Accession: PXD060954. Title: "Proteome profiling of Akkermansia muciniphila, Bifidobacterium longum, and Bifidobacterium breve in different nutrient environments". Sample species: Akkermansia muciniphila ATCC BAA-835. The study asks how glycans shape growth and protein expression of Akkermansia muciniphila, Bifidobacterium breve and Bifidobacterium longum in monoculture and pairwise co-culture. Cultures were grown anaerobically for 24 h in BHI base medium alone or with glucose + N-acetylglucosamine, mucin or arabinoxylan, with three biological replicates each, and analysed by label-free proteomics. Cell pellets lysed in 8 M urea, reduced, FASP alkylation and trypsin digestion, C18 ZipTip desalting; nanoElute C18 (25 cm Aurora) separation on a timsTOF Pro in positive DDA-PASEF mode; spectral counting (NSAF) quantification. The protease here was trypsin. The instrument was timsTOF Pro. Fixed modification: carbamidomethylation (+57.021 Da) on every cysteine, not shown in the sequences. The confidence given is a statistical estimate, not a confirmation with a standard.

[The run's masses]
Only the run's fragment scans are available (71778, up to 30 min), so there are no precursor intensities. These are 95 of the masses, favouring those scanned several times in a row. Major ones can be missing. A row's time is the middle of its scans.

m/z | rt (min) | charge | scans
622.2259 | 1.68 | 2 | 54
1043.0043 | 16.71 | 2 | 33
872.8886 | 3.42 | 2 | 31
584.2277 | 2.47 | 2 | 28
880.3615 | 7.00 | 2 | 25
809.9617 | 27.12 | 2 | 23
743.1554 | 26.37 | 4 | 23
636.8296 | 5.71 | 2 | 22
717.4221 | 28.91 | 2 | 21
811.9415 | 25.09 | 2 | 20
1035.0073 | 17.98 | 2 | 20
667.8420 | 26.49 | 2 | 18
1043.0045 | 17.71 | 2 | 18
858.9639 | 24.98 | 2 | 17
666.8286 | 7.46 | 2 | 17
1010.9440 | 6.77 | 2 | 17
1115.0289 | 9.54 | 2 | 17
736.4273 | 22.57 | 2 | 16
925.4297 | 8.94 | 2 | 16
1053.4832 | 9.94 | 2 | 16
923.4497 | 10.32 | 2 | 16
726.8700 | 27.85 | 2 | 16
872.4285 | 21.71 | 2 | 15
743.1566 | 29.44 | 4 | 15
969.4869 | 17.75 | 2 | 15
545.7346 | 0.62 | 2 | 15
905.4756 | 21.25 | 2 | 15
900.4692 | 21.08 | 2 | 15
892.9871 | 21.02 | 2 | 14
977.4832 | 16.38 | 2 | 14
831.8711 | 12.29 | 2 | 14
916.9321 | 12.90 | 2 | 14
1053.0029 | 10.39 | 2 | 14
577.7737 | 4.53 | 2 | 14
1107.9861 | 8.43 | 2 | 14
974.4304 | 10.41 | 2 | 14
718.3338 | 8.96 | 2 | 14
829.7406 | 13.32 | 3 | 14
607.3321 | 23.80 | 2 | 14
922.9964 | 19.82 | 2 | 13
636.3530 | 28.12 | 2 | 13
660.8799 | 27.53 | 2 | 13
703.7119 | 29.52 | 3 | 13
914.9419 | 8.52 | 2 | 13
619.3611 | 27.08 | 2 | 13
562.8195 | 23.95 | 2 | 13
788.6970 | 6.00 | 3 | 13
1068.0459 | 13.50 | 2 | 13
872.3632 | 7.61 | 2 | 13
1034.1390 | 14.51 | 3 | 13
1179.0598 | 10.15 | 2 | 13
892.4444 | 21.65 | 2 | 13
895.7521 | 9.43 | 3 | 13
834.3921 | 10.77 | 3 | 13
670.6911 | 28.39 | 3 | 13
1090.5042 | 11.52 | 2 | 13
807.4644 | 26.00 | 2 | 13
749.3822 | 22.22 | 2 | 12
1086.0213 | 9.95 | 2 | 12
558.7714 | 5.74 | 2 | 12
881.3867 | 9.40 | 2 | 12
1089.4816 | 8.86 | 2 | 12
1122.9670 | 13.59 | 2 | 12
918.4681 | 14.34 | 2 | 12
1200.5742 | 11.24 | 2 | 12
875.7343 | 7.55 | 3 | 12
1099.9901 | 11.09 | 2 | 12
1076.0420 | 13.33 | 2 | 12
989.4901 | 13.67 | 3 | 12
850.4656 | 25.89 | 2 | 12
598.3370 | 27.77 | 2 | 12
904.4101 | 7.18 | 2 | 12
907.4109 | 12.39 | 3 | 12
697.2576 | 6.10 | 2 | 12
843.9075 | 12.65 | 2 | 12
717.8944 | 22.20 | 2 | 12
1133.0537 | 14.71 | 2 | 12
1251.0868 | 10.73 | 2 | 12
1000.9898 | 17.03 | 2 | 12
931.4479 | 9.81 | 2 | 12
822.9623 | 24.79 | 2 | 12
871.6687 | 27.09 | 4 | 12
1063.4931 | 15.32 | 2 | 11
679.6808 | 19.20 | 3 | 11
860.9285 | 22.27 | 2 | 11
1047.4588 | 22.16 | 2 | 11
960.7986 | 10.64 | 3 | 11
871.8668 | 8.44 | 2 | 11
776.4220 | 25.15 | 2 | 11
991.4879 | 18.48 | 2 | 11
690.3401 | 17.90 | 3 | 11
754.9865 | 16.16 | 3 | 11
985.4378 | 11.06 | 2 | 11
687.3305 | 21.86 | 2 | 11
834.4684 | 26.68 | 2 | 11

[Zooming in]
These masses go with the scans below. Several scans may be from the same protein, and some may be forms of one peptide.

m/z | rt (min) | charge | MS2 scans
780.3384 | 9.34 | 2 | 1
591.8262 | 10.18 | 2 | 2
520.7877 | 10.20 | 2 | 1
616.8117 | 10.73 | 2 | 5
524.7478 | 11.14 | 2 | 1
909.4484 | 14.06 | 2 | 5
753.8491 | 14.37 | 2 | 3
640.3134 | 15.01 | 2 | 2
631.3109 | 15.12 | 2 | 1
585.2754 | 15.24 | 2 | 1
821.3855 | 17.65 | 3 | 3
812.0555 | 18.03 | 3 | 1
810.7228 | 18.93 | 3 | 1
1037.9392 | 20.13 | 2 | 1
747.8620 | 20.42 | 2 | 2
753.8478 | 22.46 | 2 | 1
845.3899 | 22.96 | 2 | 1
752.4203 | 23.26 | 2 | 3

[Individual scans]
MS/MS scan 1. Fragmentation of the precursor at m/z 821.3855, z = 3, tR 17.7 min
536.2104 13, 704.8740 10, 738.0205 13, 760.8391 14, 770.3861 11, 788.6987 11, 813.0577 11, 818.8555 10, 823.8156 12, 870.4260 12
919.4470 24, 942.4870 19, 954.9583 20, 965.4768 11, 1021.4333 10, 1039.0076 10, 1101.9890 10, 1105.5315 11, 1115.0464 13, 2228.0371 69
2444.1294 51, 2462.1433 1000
Ions assigned:
942.4870	y8
919.4470	y16++
954.9583	y17++
2228.0371	y19
760.8391	b13++
1101.9890	b19++
1105.5315	y19-H2O++
536.2104	b4-H2O
2462.1433	parent
Proposed sequence: SFTW[Dioxidation]ATEAEKEHADFYSVALK
Confidence: 0.40
Competing matches: none
Protein: Rubrerythrin (Amuc_0865, B2UQG3), if the peptide is right

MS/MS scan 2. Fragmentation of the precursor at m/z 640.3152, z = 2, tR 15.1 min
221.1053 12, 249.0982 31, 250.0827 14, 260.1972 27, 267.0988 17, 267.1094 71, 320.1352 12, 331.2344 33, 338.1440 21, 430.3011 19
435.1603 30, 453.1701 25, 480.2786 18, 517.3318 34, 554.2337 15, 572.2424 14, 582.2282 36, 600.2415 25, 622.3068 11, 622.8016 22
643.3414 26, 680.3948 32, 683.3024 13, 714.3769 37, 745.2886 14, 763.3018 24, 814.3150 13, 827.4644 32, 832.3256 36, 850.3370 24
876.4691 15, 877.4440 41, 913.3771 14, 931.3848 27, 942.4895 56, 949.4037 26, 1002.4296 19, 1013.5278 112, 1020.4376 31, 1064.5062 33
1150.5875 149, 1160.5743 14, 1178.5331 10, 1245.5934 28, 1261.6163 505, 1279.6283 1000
Ions assigned:
260.1972	y2
331.2344	y3
430.3011	y4
517.3318	y5
680.3948	y6
827.4644	y7
942.4895	y8
1013.5278	y9
1150.5875	y10
267.1094	b2
338.1440	b3
453.1701	b4
600.2415	b5
763.3018	b6
850.3370	b7
949.4037	b8
1020.4376	b9
249.0982	b2-H2O
320.1352	b3-H2O
435.1603	b4-H2O
582.2282	b5-H2O
745.2886	b6-H2O
832.3256	b7-H2O
931.3848	b8-H2O
1002.4296	b9-H2O
572.2424	a5
1279.6283	parent
Proposed sequence: EHADFYSVALK
Confidence: 0.99
Competing matches: none
Protein: Rubrerythrin (Amuc_0865, B2UQG3)
Probably mixed in: VDGEYAYGYLK/2 at m/z 639.30, with y4 480.2786, y5 643.3414, y6 714.3769, y7 877.4440, y10 1178.5331

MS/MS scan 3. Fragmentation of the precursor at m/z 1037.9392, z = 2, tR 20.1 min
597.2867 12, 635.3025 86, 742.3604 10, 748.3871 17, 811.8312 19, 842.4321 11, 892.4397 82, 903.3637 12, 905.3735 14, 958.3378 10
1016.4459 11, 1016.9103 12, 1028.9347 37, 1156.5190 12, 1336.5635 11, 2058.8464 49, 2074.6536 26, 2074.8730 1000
Ions assigned:
635.3025	y5
748.3871	y6
892.4397	y8
1028.9347	parent-H2O++
2074.8730	parent
Proposed sequence: WSDEDNCYIGSLPDFEK
Confidence: 0.60
Competing matches: none
Protein: Transcriptional regulator, XRE family (Amuc_1361, B2UKR2), if the peptide is right

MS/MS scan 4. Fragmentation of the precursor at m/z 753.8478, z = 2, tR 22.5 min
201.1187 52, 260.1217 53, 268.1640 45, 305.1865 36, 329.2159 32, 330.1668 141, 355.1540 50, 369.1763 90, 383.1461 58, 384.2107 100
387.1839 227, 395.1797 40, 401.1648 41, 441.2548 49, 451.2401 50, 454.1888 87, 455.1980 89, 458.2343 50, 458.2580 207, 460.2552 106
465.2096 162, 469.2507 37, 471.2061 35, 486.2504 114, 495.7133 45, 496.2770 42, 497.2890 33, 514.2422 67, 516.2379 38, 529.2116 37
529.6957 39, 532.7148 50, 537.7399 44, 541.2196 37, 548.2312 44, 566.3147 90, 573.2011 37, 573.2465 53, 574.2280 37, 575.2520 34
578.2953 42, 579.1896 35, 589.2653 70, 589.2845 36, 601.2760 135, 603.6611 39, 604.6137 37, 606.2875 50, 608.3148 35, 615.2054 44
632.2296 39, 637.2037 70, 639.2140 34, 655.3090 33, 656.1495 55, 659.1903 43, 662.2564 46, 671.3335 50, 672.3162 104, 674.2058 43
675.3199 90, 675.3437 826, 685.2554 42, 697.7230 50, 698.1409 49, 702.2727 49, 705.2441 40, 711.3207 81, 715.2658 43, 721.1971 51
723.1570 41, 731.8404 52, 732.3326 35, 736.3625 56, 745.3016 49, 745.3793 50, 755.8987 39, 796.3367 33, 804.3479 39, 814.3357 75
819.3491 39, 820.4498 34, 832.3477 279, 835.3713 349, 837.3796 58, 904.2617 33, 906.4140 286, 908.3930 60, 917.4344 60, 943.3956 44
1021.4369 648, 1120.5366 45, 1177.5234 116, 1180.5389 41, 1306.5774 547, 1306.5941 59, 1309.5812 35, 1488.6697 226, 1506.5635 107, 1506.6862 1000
Ions assigned:
305.1865	y3
465.2096	y4
578.2953	y5
675.3437	y6
835.3713	y7
906.4140	y8
1021.4369	y9
1177.5234	y11
589.2653	y11++
1306.5774	y12
201.1187	b2
330.1668	b3
387.1839	b4
486.2504	b5
601.2760	b6
672.3162	b7
832.3477	b8
369.1763	b4-H2O
814.3357	b8-H2O
458.2580	a5
804.3479	a8
1506.6862	parent
401.1648	EGVD internal
Proposed sequence: SLEGVDACPLCGTK
Confidence: 0.99
Competing matches: none
Protein: Rubrerythrin (Amuc_0865, B2UQG3)

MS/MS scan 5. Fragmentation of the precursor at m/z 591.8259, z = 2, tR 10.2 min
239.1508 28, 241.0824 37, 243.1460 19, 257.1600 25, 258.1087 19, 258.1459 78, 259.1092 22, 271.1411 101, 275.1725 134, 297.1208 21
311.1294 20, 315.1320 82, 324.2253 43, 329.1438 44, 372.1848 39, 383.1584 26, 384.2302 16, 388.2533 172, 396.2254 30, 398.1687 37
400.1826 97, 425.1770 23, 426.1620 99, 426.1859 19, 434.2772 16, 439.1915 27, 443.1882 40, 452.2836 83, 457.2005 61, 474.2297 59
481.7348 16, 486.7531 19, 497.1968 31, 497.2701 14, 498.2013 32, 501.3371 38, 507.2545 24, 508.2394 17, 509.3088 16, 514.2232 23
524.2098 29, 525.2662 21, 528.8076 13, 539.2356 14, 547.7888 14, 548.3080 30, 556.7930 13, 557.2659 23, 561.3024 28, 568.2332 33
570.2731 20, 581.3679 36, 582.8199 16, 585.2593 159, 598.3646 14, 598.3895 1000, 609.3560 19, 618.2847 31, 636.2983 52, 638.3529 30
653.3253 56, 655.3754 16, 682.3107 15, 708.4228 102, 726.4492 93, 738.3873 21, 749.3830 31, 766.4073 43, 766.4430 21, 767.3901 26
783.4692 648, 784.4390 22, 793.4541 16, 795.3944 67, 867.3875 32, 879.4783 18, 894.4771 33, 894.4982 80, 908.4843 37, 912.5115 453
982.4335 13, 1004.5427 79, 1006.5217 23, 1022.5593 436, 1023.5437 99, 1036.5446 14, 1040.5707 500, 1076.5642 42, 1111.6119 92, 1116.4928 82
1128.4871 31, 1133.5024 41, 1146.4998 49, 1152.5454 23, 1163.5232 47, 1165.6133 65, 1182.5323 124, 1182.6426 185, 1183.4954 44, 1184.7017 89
Ions assigned:
275.1725	y2
388.2533	y3
501.3371	y4
598.3895	y5
726.4492	y6
783.4692	y7
912.5115	y8
1040.5707	y9
1111.6119	y10
271.1411	b3
400.1826	b4
457.2005	b5
585.2593	b6
682.3107	b7
795.3944	b8
908.4843	b9
1036.5446	b10
257.1600	y2-H2O
258.1459	y2-NH3
581.3679	y5-NH3
766.4430	y7-NH3
894.4982	y8-H2O
1022.5593	y9-H2O
1023.5437	y9-NH3
547.7888	y10-NH3++
383.1584	b4-NH3
439.1915	b5-H2O
568.2332	b6-NH3
243.1460	a3
372.1848	a4
557.2659	a6
582.8199	parent-H2O++
1182.6426	parent
258.1087	QE internal
324.2253	PLI internal
329.1438	AQE internal
396.2254	GQPL internal
443.1882	QEGQ internal
452.2836	QPLI internal
Proposed sequence: AAQEGQPLIQK
Confidence: 0.99
Competing matches: none
Protein: Rubrerythrin (Amuc_0865, B2UQG3)

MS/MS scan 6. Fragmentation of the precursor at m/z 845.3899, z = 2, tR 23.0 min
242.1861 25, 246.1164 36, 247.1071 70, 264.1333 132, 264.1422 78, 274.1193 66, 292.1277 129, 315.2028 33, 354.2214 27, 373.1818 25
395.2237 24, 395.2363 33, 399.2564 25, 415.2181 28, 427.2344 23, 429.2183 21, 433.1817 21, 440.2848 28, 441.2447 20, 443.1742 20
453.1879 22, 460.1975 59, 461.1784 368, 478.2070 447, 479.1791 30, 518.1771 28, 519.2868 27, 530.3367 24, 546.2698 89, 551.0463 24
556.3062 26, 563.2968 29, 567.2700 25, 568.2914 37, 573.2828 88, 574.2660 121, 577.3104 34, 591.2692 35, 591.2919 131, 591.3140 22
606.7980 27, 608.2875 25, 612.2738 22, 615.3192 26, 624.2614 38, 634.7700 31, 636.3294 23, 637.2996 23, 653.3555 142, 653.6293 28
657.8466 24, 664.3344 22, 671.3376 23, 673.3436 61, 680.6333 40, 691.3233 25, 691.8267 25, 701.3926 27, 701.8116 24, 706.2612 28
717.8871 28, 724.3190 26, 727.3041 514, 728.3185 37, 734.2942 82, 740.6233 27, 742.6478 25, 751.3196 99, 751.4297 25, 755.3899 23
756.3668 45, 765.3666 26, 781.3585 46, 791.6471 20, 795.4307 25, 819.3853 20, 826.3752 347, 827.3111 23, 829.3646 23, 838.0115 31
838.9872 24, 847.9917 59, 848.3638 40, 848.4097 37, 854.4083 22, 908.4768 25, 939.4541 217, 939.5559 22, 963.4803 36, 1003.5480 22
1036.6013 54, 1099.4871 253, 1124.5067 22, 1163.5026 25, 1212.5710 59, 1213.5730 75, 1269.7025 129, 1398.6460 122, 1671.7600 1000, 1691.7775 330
Ions assigned:
395.2237	y3
567.2700	y5
727.3041	y6
826.3752	y7
939.4541	y8
1099.4871	y9
1212.5710	y10
1398.6460	y11
781.3585	y12++
292.1277	b2
478.2070	b3
591.2919	b4
751.3196	b5
963.4803	b7
274.1193	b2-H2O
460.1975	b3-H2O
461.1784	b3-NH3
573.2828	b4-H2O
574.2660	b4-NH3
734.2942	b5-NH3
1163.5026	b9-NH3
264.1333	a2
563.2968	a4
1213.5730	y10 iso1
Proposed sequence: QYWICLVCGDTFK
Confidence: 0.99
Competing matches: none
Protein: Rubrerythrin (Amuc_0865, B2UQG3)

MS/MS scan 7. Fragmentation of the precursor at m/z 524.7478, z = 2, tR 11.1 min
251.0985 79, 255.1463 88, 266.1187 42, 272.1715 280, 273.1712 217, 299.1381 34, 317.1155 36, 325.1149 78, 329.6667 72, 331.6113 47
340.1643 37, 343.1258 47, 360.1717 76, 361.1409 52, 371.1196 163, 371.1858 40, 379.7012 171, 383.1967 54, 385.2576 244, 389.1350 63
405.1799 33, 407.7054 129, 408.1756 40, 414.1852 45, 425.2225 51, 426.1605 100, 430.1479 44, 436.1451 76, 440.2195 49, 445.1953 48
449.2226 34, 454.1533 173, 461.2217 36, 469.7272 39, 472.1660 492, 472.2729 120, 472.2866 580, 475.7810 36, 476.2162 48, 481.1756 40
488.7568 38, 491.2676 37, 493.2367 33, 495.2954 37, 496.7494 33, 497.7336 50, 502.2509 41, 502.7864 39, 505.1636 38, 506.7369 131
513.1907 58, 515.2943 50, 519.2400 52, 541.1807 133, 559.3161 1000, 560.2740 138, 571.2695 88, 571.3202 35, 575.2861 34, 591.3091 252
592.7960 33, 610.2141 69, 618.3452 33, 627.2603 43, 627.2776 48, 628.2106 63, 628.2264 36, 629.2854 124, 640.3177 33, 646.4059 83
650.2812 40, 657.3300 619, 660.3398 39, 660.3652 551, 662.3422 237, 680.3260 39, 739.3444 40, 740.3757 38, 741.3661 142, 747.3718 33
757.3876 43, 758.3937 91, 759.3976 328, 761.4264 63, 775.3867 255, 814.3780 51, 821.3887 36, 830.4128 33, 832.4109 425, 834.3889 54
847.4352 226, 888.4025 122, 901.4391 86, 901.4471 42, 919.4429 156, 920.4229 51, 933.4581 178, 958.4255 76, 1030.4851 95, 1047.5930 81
Ions assigned:
272.1715	y2
385.2576	y3
472.2866	y4
559.3161	y5
660.3652	y6
775.3867	y7
832.4109	y8
919.4429	y9
389.1350	b4
255.1463	y2-NH3
757.3876	y7-H2O
407.7054	y8-H2O++
901.4391	y9-H2O
371.1196	b4-H2O
472.1660	b5-H2O
Proposed sequence: ESGDTSSLPR
Confidence: 0.99
Competing matches: none
Protein: Rubrerythrin (Amuc_0865, B2UQG3)

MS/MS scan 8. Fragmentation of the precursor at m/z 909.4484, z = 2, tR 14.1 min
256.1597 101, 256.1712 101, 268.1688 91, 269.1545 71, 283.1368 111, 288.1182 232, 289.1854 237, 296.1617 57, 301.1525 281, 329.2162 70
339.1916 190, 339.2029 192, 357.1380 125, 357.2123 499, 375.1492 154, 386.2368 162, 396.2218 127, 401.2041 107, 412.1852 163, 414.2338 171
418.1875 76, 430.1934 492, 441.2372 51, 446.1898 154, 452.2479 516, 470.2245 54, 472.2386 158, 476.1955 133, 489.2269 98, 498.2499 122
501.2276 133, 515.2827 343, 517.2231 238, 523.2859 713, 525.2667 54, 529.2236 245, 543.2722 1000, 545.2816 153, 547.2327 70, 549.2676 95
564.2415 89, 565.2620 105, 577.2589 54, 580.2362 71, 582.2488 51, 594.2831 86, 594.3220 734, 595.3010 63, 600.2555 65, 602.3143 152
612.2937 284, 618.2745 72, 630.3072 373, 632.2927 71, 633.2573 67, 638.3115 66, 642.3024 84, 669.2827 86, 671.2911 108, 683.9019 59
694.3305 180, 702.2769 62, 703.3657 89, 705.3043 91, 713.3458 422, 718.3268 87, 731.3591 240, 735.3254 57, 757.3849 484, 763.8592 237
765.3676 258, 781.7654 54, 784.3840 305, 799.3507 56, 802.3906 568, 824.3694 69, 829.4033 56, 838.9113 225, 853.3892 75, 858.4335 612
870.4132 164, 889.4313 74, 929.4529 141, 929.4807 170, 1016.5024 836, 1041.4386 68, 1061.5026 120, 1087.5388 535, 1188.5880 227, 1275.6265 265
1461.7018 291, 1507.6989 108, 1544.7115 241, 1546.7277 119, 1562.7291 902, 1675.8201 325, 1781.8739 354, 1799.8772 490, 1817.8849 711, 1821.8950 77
Ions assigned:
289.1854	y3
452.2479	y4
523.2859	y5
594.3220	y6
757.3849	y7
858.4335	y8
929.4807	y9
1016.5024	y10
1087.5388	y11
1188.5880	y12
1275.6265	y13
638.3115	y13++
1562.7291	y16
1675.8201	y17
357.2123	b4
414.2338	b5
543.2722	b6
630.3072	b7
731.3591	b8
802.3906	b9
889.4313	b10
1061.5026	b12
1544.7115	y16-H2O
829.4033	y17-H2O++
339.2029	b4-H2O
396.2218	b5-H2O
525.2667	b6-H2O
612.2937	b7-H2O
713.3458	b8-H2O
784.3840	b9-H2O
329.2162	a4
386.2368	a5
515.2827	a6
602.3143	a7
1817.8849	parent
288.1182	TGE internal
375.1492	TGES internal
401.2041	ITGE internal
Proposed sequence: AAITGESTASATYAAYAAK
Confidence: 0.99
Competing matches: none
Protein: Rubrerythrin (Amuc_0865, B2UQG3)

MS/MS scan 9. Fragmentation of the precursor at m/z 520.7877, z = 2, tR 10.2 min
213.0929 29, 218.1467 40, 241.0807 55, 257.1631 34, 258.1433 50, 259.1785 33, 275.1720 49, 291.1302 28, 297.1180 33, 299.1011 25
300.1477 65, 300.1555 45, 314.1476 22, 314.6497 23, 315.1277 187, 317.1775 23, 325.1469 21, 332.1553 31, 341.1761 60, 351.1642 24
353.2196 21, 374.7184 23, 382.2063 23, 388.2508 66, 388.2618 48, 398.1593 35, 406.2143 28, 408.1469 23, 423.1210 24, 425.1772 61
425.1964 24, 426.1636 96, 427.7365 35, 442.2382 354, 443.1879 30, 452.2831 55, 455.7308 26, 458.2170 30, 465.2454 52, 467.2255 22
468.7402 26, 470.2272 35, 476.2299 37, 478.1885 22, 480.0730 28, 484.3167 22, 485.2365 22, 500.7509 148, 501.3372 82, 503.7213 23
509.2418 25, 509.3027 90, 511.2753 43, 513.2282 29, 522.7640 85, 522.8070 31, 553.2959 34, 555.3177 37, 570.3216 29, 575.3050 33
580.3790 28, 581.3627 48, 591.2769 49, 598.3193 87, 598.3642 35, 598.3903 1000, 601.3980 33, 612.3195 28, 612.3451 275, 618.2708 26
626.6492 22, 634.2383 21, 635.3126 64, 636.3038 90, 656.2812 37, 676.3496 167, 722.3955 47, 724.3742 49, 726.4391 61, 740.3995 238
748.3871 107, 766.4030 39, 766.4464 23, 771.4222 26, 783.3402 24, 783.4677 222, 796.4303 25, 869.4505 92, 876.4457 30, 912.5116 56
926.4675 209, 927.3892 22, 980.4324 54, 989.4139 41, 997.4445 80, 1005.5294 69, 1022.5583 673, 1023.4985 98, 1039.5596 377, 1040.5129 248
Against scan 5, the neutral mass is about 142.08 Da lighter. Recurring here: scan 5's y2, y3, y4, y5, y6, y7 and y8. Moved by the same mass: scan 5's b5 to 315.1277 (b3 here), b6 to 443.1879 (b4 here), b9 to 766.4030 (b7 here).
Ions assigned:
275.1720	y2
388.2508	y3
501.3372	y4
598.3903	y5
726.4391	y6
783.4677	y7
912.5116	y8
315.1277	b3
443.1879	b4
766.4030	b7
258.1433	y2-NH3
484.3167	y4-NH3
581.3627	y5-NH3
766.4464	y7-NH3
241.0807	b2-NH3
297.1180	b3-H2O
425.1772	b4-H2O
426.1636	b4-NH3
635.3126	b6-H2O
636.3038	b6-NH3
748.3871	b7-H2O
876.4457	b8-H2O
452.2831	QPLI internal
Proposed sequence: QEGQPLIQK
Confidence: 0.99
Competing matches: none
Protein: Rubrerythrin (Amuc_0865, B2UQG3)

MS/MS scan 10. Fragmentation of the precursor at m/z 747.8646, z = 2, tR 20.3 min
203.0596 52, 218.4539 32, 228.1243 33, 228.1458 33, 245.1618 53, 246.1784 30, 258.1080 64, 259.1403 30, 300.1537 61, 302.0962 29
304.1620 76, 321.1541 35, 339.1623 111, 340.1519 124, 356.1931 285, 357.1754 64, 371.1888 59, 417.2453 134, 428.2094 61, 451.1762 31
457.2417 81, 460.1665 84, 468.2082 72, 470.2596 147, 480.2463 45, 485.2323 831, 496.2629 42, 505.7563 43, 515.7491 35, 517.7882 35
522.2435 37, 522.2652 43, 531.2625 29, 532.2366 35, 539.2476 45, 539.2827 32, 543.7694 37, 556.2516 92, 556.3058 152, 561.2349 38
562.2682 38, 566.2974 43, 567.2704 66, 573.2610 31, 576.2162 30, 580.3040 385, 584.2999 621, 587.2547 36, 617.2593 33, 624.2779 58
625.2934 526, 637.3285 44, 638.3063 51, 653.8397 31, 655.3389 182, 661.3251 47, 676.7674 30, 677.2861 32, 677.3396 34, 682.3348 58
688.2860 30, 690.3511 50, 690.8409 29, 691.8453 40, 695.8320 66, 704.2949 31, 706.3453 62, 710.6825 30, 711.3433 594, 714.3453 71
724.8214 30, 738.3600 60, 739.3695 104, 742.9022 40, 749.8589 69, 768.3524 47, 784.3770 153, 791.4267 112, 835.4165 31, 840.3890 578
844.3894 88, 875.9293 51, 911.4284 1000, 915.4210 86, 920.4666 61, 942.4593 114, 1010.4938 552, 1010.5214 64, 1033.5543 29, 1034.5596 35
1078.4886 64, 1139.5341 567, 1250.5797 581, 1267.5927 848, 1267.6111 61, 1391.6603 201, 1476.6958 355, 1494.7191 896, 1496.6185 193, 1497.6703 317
Ions assigned:
304.1620	y2
417.2453	y3
580.3040	y4
711.3433	y5
840.3890	y6
911.4284	y7
1010.4938	y8
505.7563	y8++
1139.5341	y9
1267.5927	y10
690.8409	y11++
356.1931	b3
485.2323	b4
584.2999	b5
655.3389	b6
784.3770	b7
915.4210	b8
1078.4886	b9
1250.5797	y10-NH3
625.2934	y10-H2O++
682.3348	y11-NH3++
339.1623	b3-NH3
468.2082	b4-NH3
566.2974	b5-H2O
567.2704	b5-NH3
637.3285	b6-H2O
638.3063	b6-NH3
457.2417	a4
556.3058	a5
1494.7191	parent
258.1080	QE internal
300.1537	EVA internal
357.1754	QEV internal
371.1888	LQE internal
428.2094	QEVA internal
470.2596	LQEV internal
Proposed sequence: NLQEVAEMYIER
Confidence: 0.99
Competing matches: none
Protein: Transcriptional regulator, XRE family (Amuc_1361, B2UKR2)

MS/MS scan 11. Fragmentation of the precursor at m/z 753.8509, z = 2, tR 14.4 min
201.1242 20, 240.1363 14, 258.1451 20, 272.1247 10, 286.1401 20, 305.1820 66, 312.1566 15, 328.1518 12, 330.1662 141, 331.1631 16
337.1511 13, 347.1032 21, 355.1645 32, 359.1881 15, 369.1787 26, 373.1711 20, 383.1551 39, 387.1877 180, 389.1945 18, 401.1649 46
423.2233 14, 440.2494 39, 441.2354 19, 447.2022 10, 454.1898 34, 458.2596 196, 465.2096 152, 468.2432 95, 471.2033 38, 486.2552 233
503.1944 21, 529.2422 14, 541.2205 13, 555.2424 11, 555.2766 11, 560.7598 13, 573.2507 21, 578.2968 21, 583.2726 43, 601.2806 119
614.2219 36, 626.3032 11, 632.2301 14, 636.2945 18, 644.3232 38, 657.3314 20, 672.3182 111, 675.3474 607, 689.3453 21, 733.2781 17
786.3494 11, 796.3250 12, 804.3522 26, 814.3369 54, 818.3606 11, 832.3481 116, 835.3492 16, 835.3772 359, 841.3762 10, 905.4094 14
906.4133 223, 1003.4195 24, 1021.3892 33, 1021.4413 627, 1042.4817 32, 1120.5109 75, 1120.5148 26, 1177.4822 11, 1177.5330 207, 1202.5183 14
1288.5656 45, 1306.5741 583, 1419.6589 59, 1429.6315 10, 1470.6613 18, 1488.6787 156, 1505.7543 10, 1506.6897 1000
Same precursor as scan 4, but 8 min earlier. The peaks in common include scan 4's y4, y5, y6, y7, y8, y9, y11 and y12.
Ions assigned:
305.1820	y3
465.2096	y4
578.2968	y5
675.3474	y6
835.3772	y7
906.4133	y8
1021.4413	y9
1120.5109	y10
560.7598	y10++
1177.5330	y11
1306.5741	y12
1419.6589	y13
201.1242	b2
330.1662	b3
387.1877	b4
486.2552	b5
601.2806	b6
672.3182	b7
832.3481	b8
1042.4817	b10
1202.5183	b11
447.2022	y4-H2O
657.3314	y6-H2O
818.3606	y7-NH3
1288.5656	y12-H2O
312.1566	b3-H2O
369.1787	b4-H2O
468.2432	b5-H2O
583.2726	b6-H2O
814.3369	b8-H2O
458.2596	a5
644.3232	a7
804.3522	a8
1506.6897	parent
272.1247	GVD internal
286.1401	EGV internal
347.1032	DAC internal
401.1649	EGVD internal
529.2422	PLCGT internal
Proposed sequence: SLEGVDACPLCGTK
Confidence: 0.99
Competing matches: none
Protein: Rubrerythrin (Amuc_0865, B2UQG3)

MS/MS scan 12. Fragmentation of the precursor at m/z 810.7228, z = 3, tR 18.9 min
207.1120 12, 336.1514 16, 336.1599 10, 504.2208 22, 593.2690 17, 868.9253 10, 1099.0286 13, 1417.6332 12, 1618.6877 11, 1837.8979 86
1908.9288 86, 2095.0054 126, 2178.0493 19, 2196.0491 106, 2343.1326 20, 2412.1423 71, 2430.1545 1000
Ions assigned:
868.9253	y15++
1837.8979	y16
1908.9288	y17
2095.0054	y18
2196.0491	y19
2343.1326	y20
336.1514	b3
593.2690	b5
1417.6332	b12
2178.0493	y19-H2O
504.2208	b4-H2O
207.1120	a2
2430.1545	parent
Proposed sequence: SFTWATEAEKEHADFYSVALK
Confidence: 0.90
Competing matches: none
Protein: Rubrerythrin (Amuc_0865, B2UQG3)

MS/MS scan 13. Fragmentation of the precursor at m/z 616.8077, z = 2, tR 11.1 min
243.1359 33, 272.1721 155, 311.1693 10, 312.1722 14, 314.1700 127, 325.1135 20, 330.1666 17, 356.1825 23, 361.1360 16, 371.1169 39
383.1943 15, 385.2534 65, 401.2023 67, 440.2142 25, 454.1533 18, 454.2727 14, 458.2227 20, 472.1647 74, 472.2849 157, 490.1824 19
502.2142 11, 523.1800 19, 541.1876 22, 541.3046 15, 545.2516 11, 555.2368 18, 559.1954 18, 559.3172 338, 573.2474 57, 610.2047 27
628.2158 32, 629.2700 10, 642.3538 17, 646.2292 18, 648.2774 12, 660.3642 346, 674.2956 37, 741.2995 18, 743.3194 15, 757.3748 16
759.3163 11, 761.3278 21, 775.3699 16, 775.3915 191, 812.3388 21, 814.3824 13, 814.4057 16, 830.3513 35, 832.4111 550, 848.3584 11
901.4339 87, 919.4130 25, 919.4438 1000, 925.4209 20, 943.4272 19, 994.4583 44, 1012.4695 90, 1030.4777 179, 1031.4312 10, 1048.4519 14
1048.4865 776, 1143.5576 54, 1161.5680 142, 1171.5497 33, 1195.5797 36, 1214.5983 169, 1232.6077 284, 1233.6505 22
Against scan 7, the neutral mass is about 184.12 Da heavier. The peaks in common include scan 7's y2, y3, y4, y5, y6, y7, y8 and y9. Shifted by that mass: that scan's b4 to 573.2474 (b6 here).
Ions assigned:
272.1721	y2
385.2534	y3
472.2849	y4
559.3172	y5
660.3642	y6
775.3915	y7
832.4111	y8
919.4438	y9
1048.4865	y10
1161.5680	y11
314.1700	b3
401.2023	b4
458.2227	b5
573.2474	b6
674.2956	b7
761.3278	b8
848.3584	b9
454.2727	y4-H2O
541.3046	y5-H2O
642.3538	y6-H2O
757.3748	y7-H2O
814.4057	y8-H2O
901.4339	y9-H2O
1030.4777	y10-H2O
1143.5576	y11-H2O
383.1943	b4-H2O
440.2142	b5-H2O
555.2368	b6-H2O
743.3194	b8-H2O
830.3513	b9-H2O
943.4272	b10-H2O
545.2516	a6
1232.6077	parent
330.1666	LES internal
361.1360	SGDT internal
Proposed sequence: ALESGDTSSLPR
Confidence: 0.99
Competing matches: none
Protein: Rubrerythrin (Amuc_0865, B2UQG3)

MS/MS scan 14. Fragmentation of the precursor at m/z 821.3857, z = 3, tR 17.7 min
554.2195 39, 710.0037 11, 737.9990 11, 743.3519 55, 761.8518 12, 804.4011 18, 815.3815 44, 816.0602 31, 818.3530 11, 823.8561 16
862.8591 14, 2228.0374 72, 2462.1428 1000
Ions assigned:
804.4011	y14++
2228.0374	y19
743.3519	y19+++
554.2195	b4
818.3530	b14++
815.3815	parent-H2O+++
2462.1428	parent
Proposed sequence: SFTW[Dioxidation]ATEAEKEHADFYSVALK
Confidence: 0.35
Competing matches: none
Protein: Rubrerythrin (Amuc_0865, B2UQG3), if the peptide is right

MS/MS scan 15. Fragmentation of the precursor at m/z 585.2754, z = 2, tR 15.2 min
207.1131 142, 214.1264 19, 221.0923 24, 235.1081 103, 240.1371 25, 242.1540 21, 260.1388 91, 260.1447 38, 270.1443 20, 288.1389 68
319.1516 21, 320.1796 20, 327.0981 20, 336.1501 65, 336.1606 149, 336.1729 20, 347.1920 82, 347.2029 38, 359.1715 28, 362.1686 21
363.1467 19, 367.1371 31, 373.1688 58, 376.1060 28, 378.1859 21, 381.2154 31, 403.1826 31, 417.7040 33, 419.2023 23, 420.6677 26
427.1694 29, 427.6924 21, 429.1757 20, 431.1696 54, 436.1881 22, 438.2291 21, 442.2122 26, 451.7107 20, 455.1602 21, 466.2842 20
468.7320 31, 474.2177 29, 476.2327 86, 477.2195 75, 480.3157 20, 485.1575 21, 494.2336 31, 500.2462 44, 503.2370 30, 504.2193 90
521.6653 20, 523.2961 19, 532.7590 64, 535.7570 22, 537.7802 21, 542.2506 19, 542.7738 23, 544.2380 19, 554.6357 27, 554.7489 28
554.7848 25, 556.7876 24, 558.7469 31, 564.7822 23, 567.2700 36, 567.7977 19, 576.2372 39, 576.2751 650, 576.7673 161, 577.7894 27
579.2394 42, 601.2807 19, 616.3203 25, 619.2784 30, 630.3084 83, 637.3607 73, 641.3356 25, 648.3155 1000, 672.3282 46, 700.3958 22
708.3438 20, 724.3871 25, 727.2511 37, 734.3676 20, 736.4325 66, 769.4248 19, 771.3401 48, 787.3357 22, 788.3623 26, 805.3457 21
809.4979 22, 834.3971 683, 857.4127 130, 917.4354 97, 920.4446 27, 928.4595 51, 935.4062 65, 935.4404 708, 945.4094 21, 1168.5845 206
Compared with scan 12, the neutral mass is about 1260.61 Da lighter. Recurring here: that scan's b3. Moved by the same mass: that scan's y17 to 648.3155 (y6 here), y18 to 834.3971 (y7 here), y19 to 935.4404 (y8 here).
Ions assigned:
347.1920	y3
476.2327	y4
648.3155	y6
834.3971	y7
417.7040	y7++
935.4404	y8
235.1081	b2
336.1606	b3
630.3084	y6-H2O
917.4354	y8-H2O
532.7590	y9-H2O++
504.2193	b4-H2O
805.3457	b7-H2O
207.1131	a2
576.2751	parent-H2O++
576.7673	parent-NH3++
359.1715	TWA internal
373.1688	ATEA internal
Proposed sequence: SFTWATEAEK
Confidence: 0.99
Competing matches: none
Protein: Rubrerythrin (Amuc_0865, B2UQG3)

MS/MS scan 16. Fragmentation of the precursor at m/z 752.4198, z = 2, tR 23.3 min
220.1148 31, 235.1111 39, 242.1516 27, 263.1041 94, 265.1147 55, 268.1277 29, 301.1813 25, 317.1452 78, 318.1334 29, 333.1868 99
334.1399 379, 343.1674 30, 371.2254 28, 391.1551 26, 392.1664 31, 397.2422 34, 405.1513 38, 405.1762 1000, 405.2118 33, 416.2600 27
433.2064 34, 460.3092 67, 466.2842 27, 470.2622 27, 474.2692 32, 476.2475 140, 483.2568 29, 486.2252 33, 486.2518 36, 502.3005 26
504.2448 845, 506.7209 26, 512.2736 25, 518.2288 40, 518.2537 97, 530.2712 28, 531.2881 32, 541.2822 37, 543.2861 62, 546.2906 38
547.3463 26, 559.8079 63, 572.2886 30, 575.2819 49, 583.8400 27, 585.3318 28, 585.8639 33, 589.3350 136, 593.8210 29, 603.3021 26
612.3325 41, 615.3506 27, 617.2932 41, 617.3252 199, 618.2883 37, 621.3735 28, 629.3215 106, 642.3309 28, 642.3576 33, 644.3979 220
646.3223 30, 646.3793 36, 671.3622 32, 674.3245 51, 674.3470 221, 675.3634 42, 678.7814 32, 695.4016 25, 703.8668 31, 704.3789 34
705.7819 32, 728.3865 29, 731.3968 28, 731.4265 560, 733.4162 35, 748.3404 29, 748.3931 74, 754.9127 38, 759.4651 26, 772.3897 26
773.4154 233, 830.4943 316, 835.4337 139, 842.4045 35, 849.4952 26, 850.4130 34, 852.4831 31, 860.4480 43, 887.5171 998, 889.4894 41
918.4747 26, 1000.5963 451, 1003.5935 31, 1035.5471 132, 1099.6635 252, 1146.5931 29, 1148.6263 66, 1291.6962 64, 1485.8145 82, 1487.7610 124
Ions assigned:
460.3092	y4
547.3463	y5
644.3979	y6
731.4265	y7
830.4943	y8
887.5171	y9
1000.5963	y10
1099.6635	y11
585.8639	y12++
621.3735	y13++
263.1041	b2
334.1399	b3
405.1762	b4
504.2448	b5
617.3252	b6
674.3470	b7
773.4154	b8
860.4480	b9
486.2252	b5-H2O
235.1111	a2
476.2475	a5
589.3350	a6
Proposed sequence: DFAAVLGVSPSTLVK
Confidence: 0.99
Competing matches: none
Protein: Transcriptional regulator, XRE family (Amuc_1361, B2UKR2)

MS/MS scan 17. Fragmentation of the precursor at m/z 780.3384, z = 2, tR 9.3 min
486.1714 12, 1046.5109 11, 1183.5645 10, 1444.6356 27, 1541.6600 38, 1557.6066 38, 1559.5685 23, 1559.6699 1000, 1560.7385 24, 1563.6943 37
Ions assigned:
1046.5109	y9
1183.5645	y10
1444.6356	y12
1559.6699	parent
Proposed sequence: DCTHGETLEEVNR
Confidence: 0.90
Competing matches: none
Protein: Transcriptional regulator, XRE family (Amuc_1361, B2UKR2)

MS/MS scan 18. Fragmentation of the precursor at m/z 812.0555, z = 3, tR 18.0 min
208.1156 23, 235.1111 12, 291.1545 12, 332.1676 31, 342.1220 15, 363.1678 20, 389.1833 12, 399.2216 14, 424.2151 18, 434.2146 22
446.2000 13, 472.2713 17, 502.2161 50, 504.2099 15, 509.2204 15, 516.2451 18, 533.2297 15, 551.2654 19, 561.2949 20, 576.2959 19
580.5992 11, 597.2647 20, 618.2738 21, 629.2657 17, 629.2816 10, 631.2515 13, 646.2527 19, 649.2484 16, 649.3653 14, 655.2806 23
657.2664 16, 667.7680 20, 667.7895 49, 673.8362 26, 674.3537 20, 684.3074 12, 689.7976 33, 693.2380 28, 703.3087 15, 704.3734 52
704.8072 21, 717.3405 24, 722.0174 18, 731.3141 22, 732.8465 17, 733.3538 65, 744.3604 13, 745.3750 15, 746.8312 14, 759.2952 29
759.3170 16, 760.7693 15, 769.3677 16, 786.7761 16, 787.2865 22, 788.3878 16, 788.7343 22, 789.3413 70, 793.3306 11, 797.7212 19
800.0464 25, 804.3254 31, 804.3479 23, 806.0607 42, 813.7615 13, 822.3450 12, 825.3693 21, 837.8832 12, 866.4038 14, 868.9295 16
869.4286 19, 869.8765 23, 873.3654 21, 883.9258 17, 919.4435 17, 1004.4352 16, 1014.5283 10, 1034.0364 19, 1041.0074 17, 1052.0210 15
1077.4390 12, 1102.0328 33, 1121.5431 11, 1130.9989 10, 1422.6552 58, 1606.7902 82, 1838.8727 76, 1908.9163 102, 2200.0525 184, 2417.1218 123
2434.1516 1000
Ions assigned:
704.3734	y12++
868.9295	y15++
919.4435	y16++
1908.9163	y17
2200.0525	y19
235.1111	b2
597.2647	b5
746.8312	b13++
804.3479	b14++
1041.0074	y18-H2O++
806.0607	parent-H2O+++
2434.1516	parent
869.4286	y15++ iso1
Proposed sequence: SFTW[Trp->Kynurenin]ATEAEKEHADFYSVALK
Confidence: 0.30
Competing matches: none
Protein: Rubrerythrin (Amuc_0865, B2UQG3), if the peptide is right

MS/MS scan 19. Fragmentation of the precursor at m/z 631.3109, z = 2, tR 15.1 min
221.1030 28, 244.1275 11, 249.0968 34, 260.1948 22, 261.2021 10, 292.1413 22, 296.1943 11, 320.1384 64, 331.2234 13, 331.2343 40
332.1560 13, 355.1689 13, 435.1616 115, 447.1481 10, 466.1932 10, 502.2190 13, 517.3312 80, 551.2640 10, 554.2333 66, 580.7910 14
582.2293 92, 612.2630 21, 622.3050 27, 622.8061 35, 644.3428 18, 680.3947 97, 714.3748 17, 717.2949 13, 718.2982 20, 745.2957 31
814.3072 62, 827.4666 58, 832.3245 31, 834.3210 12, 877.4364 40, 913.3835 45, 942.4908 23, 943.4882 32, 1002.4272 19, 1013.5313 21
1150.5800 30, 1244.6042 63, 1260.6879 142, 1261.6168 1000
Compared with scan 2, this peptide measures about 18.01 Da lighter. The peaks in common include that scan's y2, y3, y5, y6, y7, y8, y9 and y10. Moved by the same mass: that scan's b2 to 249.0968, b3 to 320.1384, b4 to 435.1616, b5 to 582.2293, b6 to 745.2957.
Ions assigned:
260.1948	y2
331.2343	y3
517.3312	y5
680.3947	y6
827.4666	y7
942.4908	y8
1013.5313	y9
1150.5800	y10
249.0968	b2
320.1384	b3
435.1616	b4
582.2293	b5
745.2957	b6
832.3245	b7
466.1932	b8++
1002.4272	b9
814.3072	b7-H2O
913.3835	b8-H2O
221.1030	a2
292.1413	a3
554.2333	a5
717.2949	a6
622.3050	parent-H2O++
622.8061	parent-NH3++
1261.6168	parent
Proposed sequence: [Glu->pyro-Glu]-EHADFYSVALK
Confidence: 0.85
Competing matches: none
Protein: Rubrerythrin (Amuc_0865, B2UQG3)

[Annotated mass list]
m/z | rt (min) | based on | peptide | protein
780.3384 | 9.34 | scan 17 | DCTHGETLEEVNR | Transcriptional regulator, XRE family (B2UKR2)
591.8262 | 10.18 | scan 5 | AAQEGQPLIQK | Rubrerythrin (B2UQG3)
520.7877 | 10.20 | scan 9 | QEGQPLIQK | Rubrerythrin (B2UQG3)
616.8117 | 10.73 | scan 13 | ALESGDTSSLPR | Rubrerythrin (B2UQG3)
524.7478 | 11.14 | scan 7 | ESGDTSSLPR | Rubrerythrin (B2UQG3)
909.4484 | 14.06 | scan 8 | AAITGESTASATYAAYAAK | Rubrerythrin (B2UQG3)
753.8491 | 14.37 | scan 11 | SLEGVDACPLCGTK | Rubrerythrin (B2UQG3)
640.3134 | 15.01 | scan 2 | EHADFYSVALK | Rubrerythrin (B2UQG3)
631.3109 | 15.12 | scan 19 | [Glu->pyro-Glu]-EHADFYSVALK | Rubrerythrin (B2UQG3)
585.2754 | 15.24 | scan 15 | SFTWATEAEK | Rubrerythrin (B2UQG3)
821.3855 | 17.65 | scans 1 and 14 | SFTW[Dioxidation]ATEAEKEHADFYSVALK (only a guess) | Rubrerythrin (B2UQG3), if the peptide is right
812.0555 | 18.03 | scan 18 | SFTW[Trp->Kynurenin]ATEAEKEHADFYSVALK (only a guess) | Rubrerythrin (B2UQG3), if the peptide is right
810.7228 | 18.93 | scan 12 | SFTWATEAEKEHADFYSVALK | Rubrerythrin (B2UQG3)
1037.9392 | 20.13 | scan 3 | WSDEDNCYIGSLPDFEK (uncertain) | Transcriptional regulator, XRE family (B2UKR2), if the peptide is right
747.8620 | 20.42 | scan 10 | NLQEVAEMYIER | Transcriptional regulator, XRE family (B2UKR2)
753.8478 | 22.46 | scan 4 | SLEGVDACPLCGTK | Rubrerythrin (B2UQG3)
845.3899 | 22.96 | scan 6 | QYWICLVCGDTFK | Rubrerythrin (B2UQG3)
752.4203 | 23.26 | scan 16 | DFAAVLGVSPSTLVK | Transcriptional regulator, XRE family (B2UKR2)

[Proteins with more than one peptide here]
- Scans 2, 4, 5, 6, 7, 8, 9, 11, 12, 13, 15 and 19: 10 peptides of Rubrerythrin (Amuc_0865, B2UQG3). These scans cover residues 10-39 and 115-174 of its 182 residues. Scans 1, 14 and 18 may belong here too.
- Scans 10, 16 and 17: 3 peptides of Transcriptional regulator, XRE family (Amuc_1361, B2UKR2). These scans cover residues 38-62 and 105-119 of its 147 residues. Scan 3 may belong here too.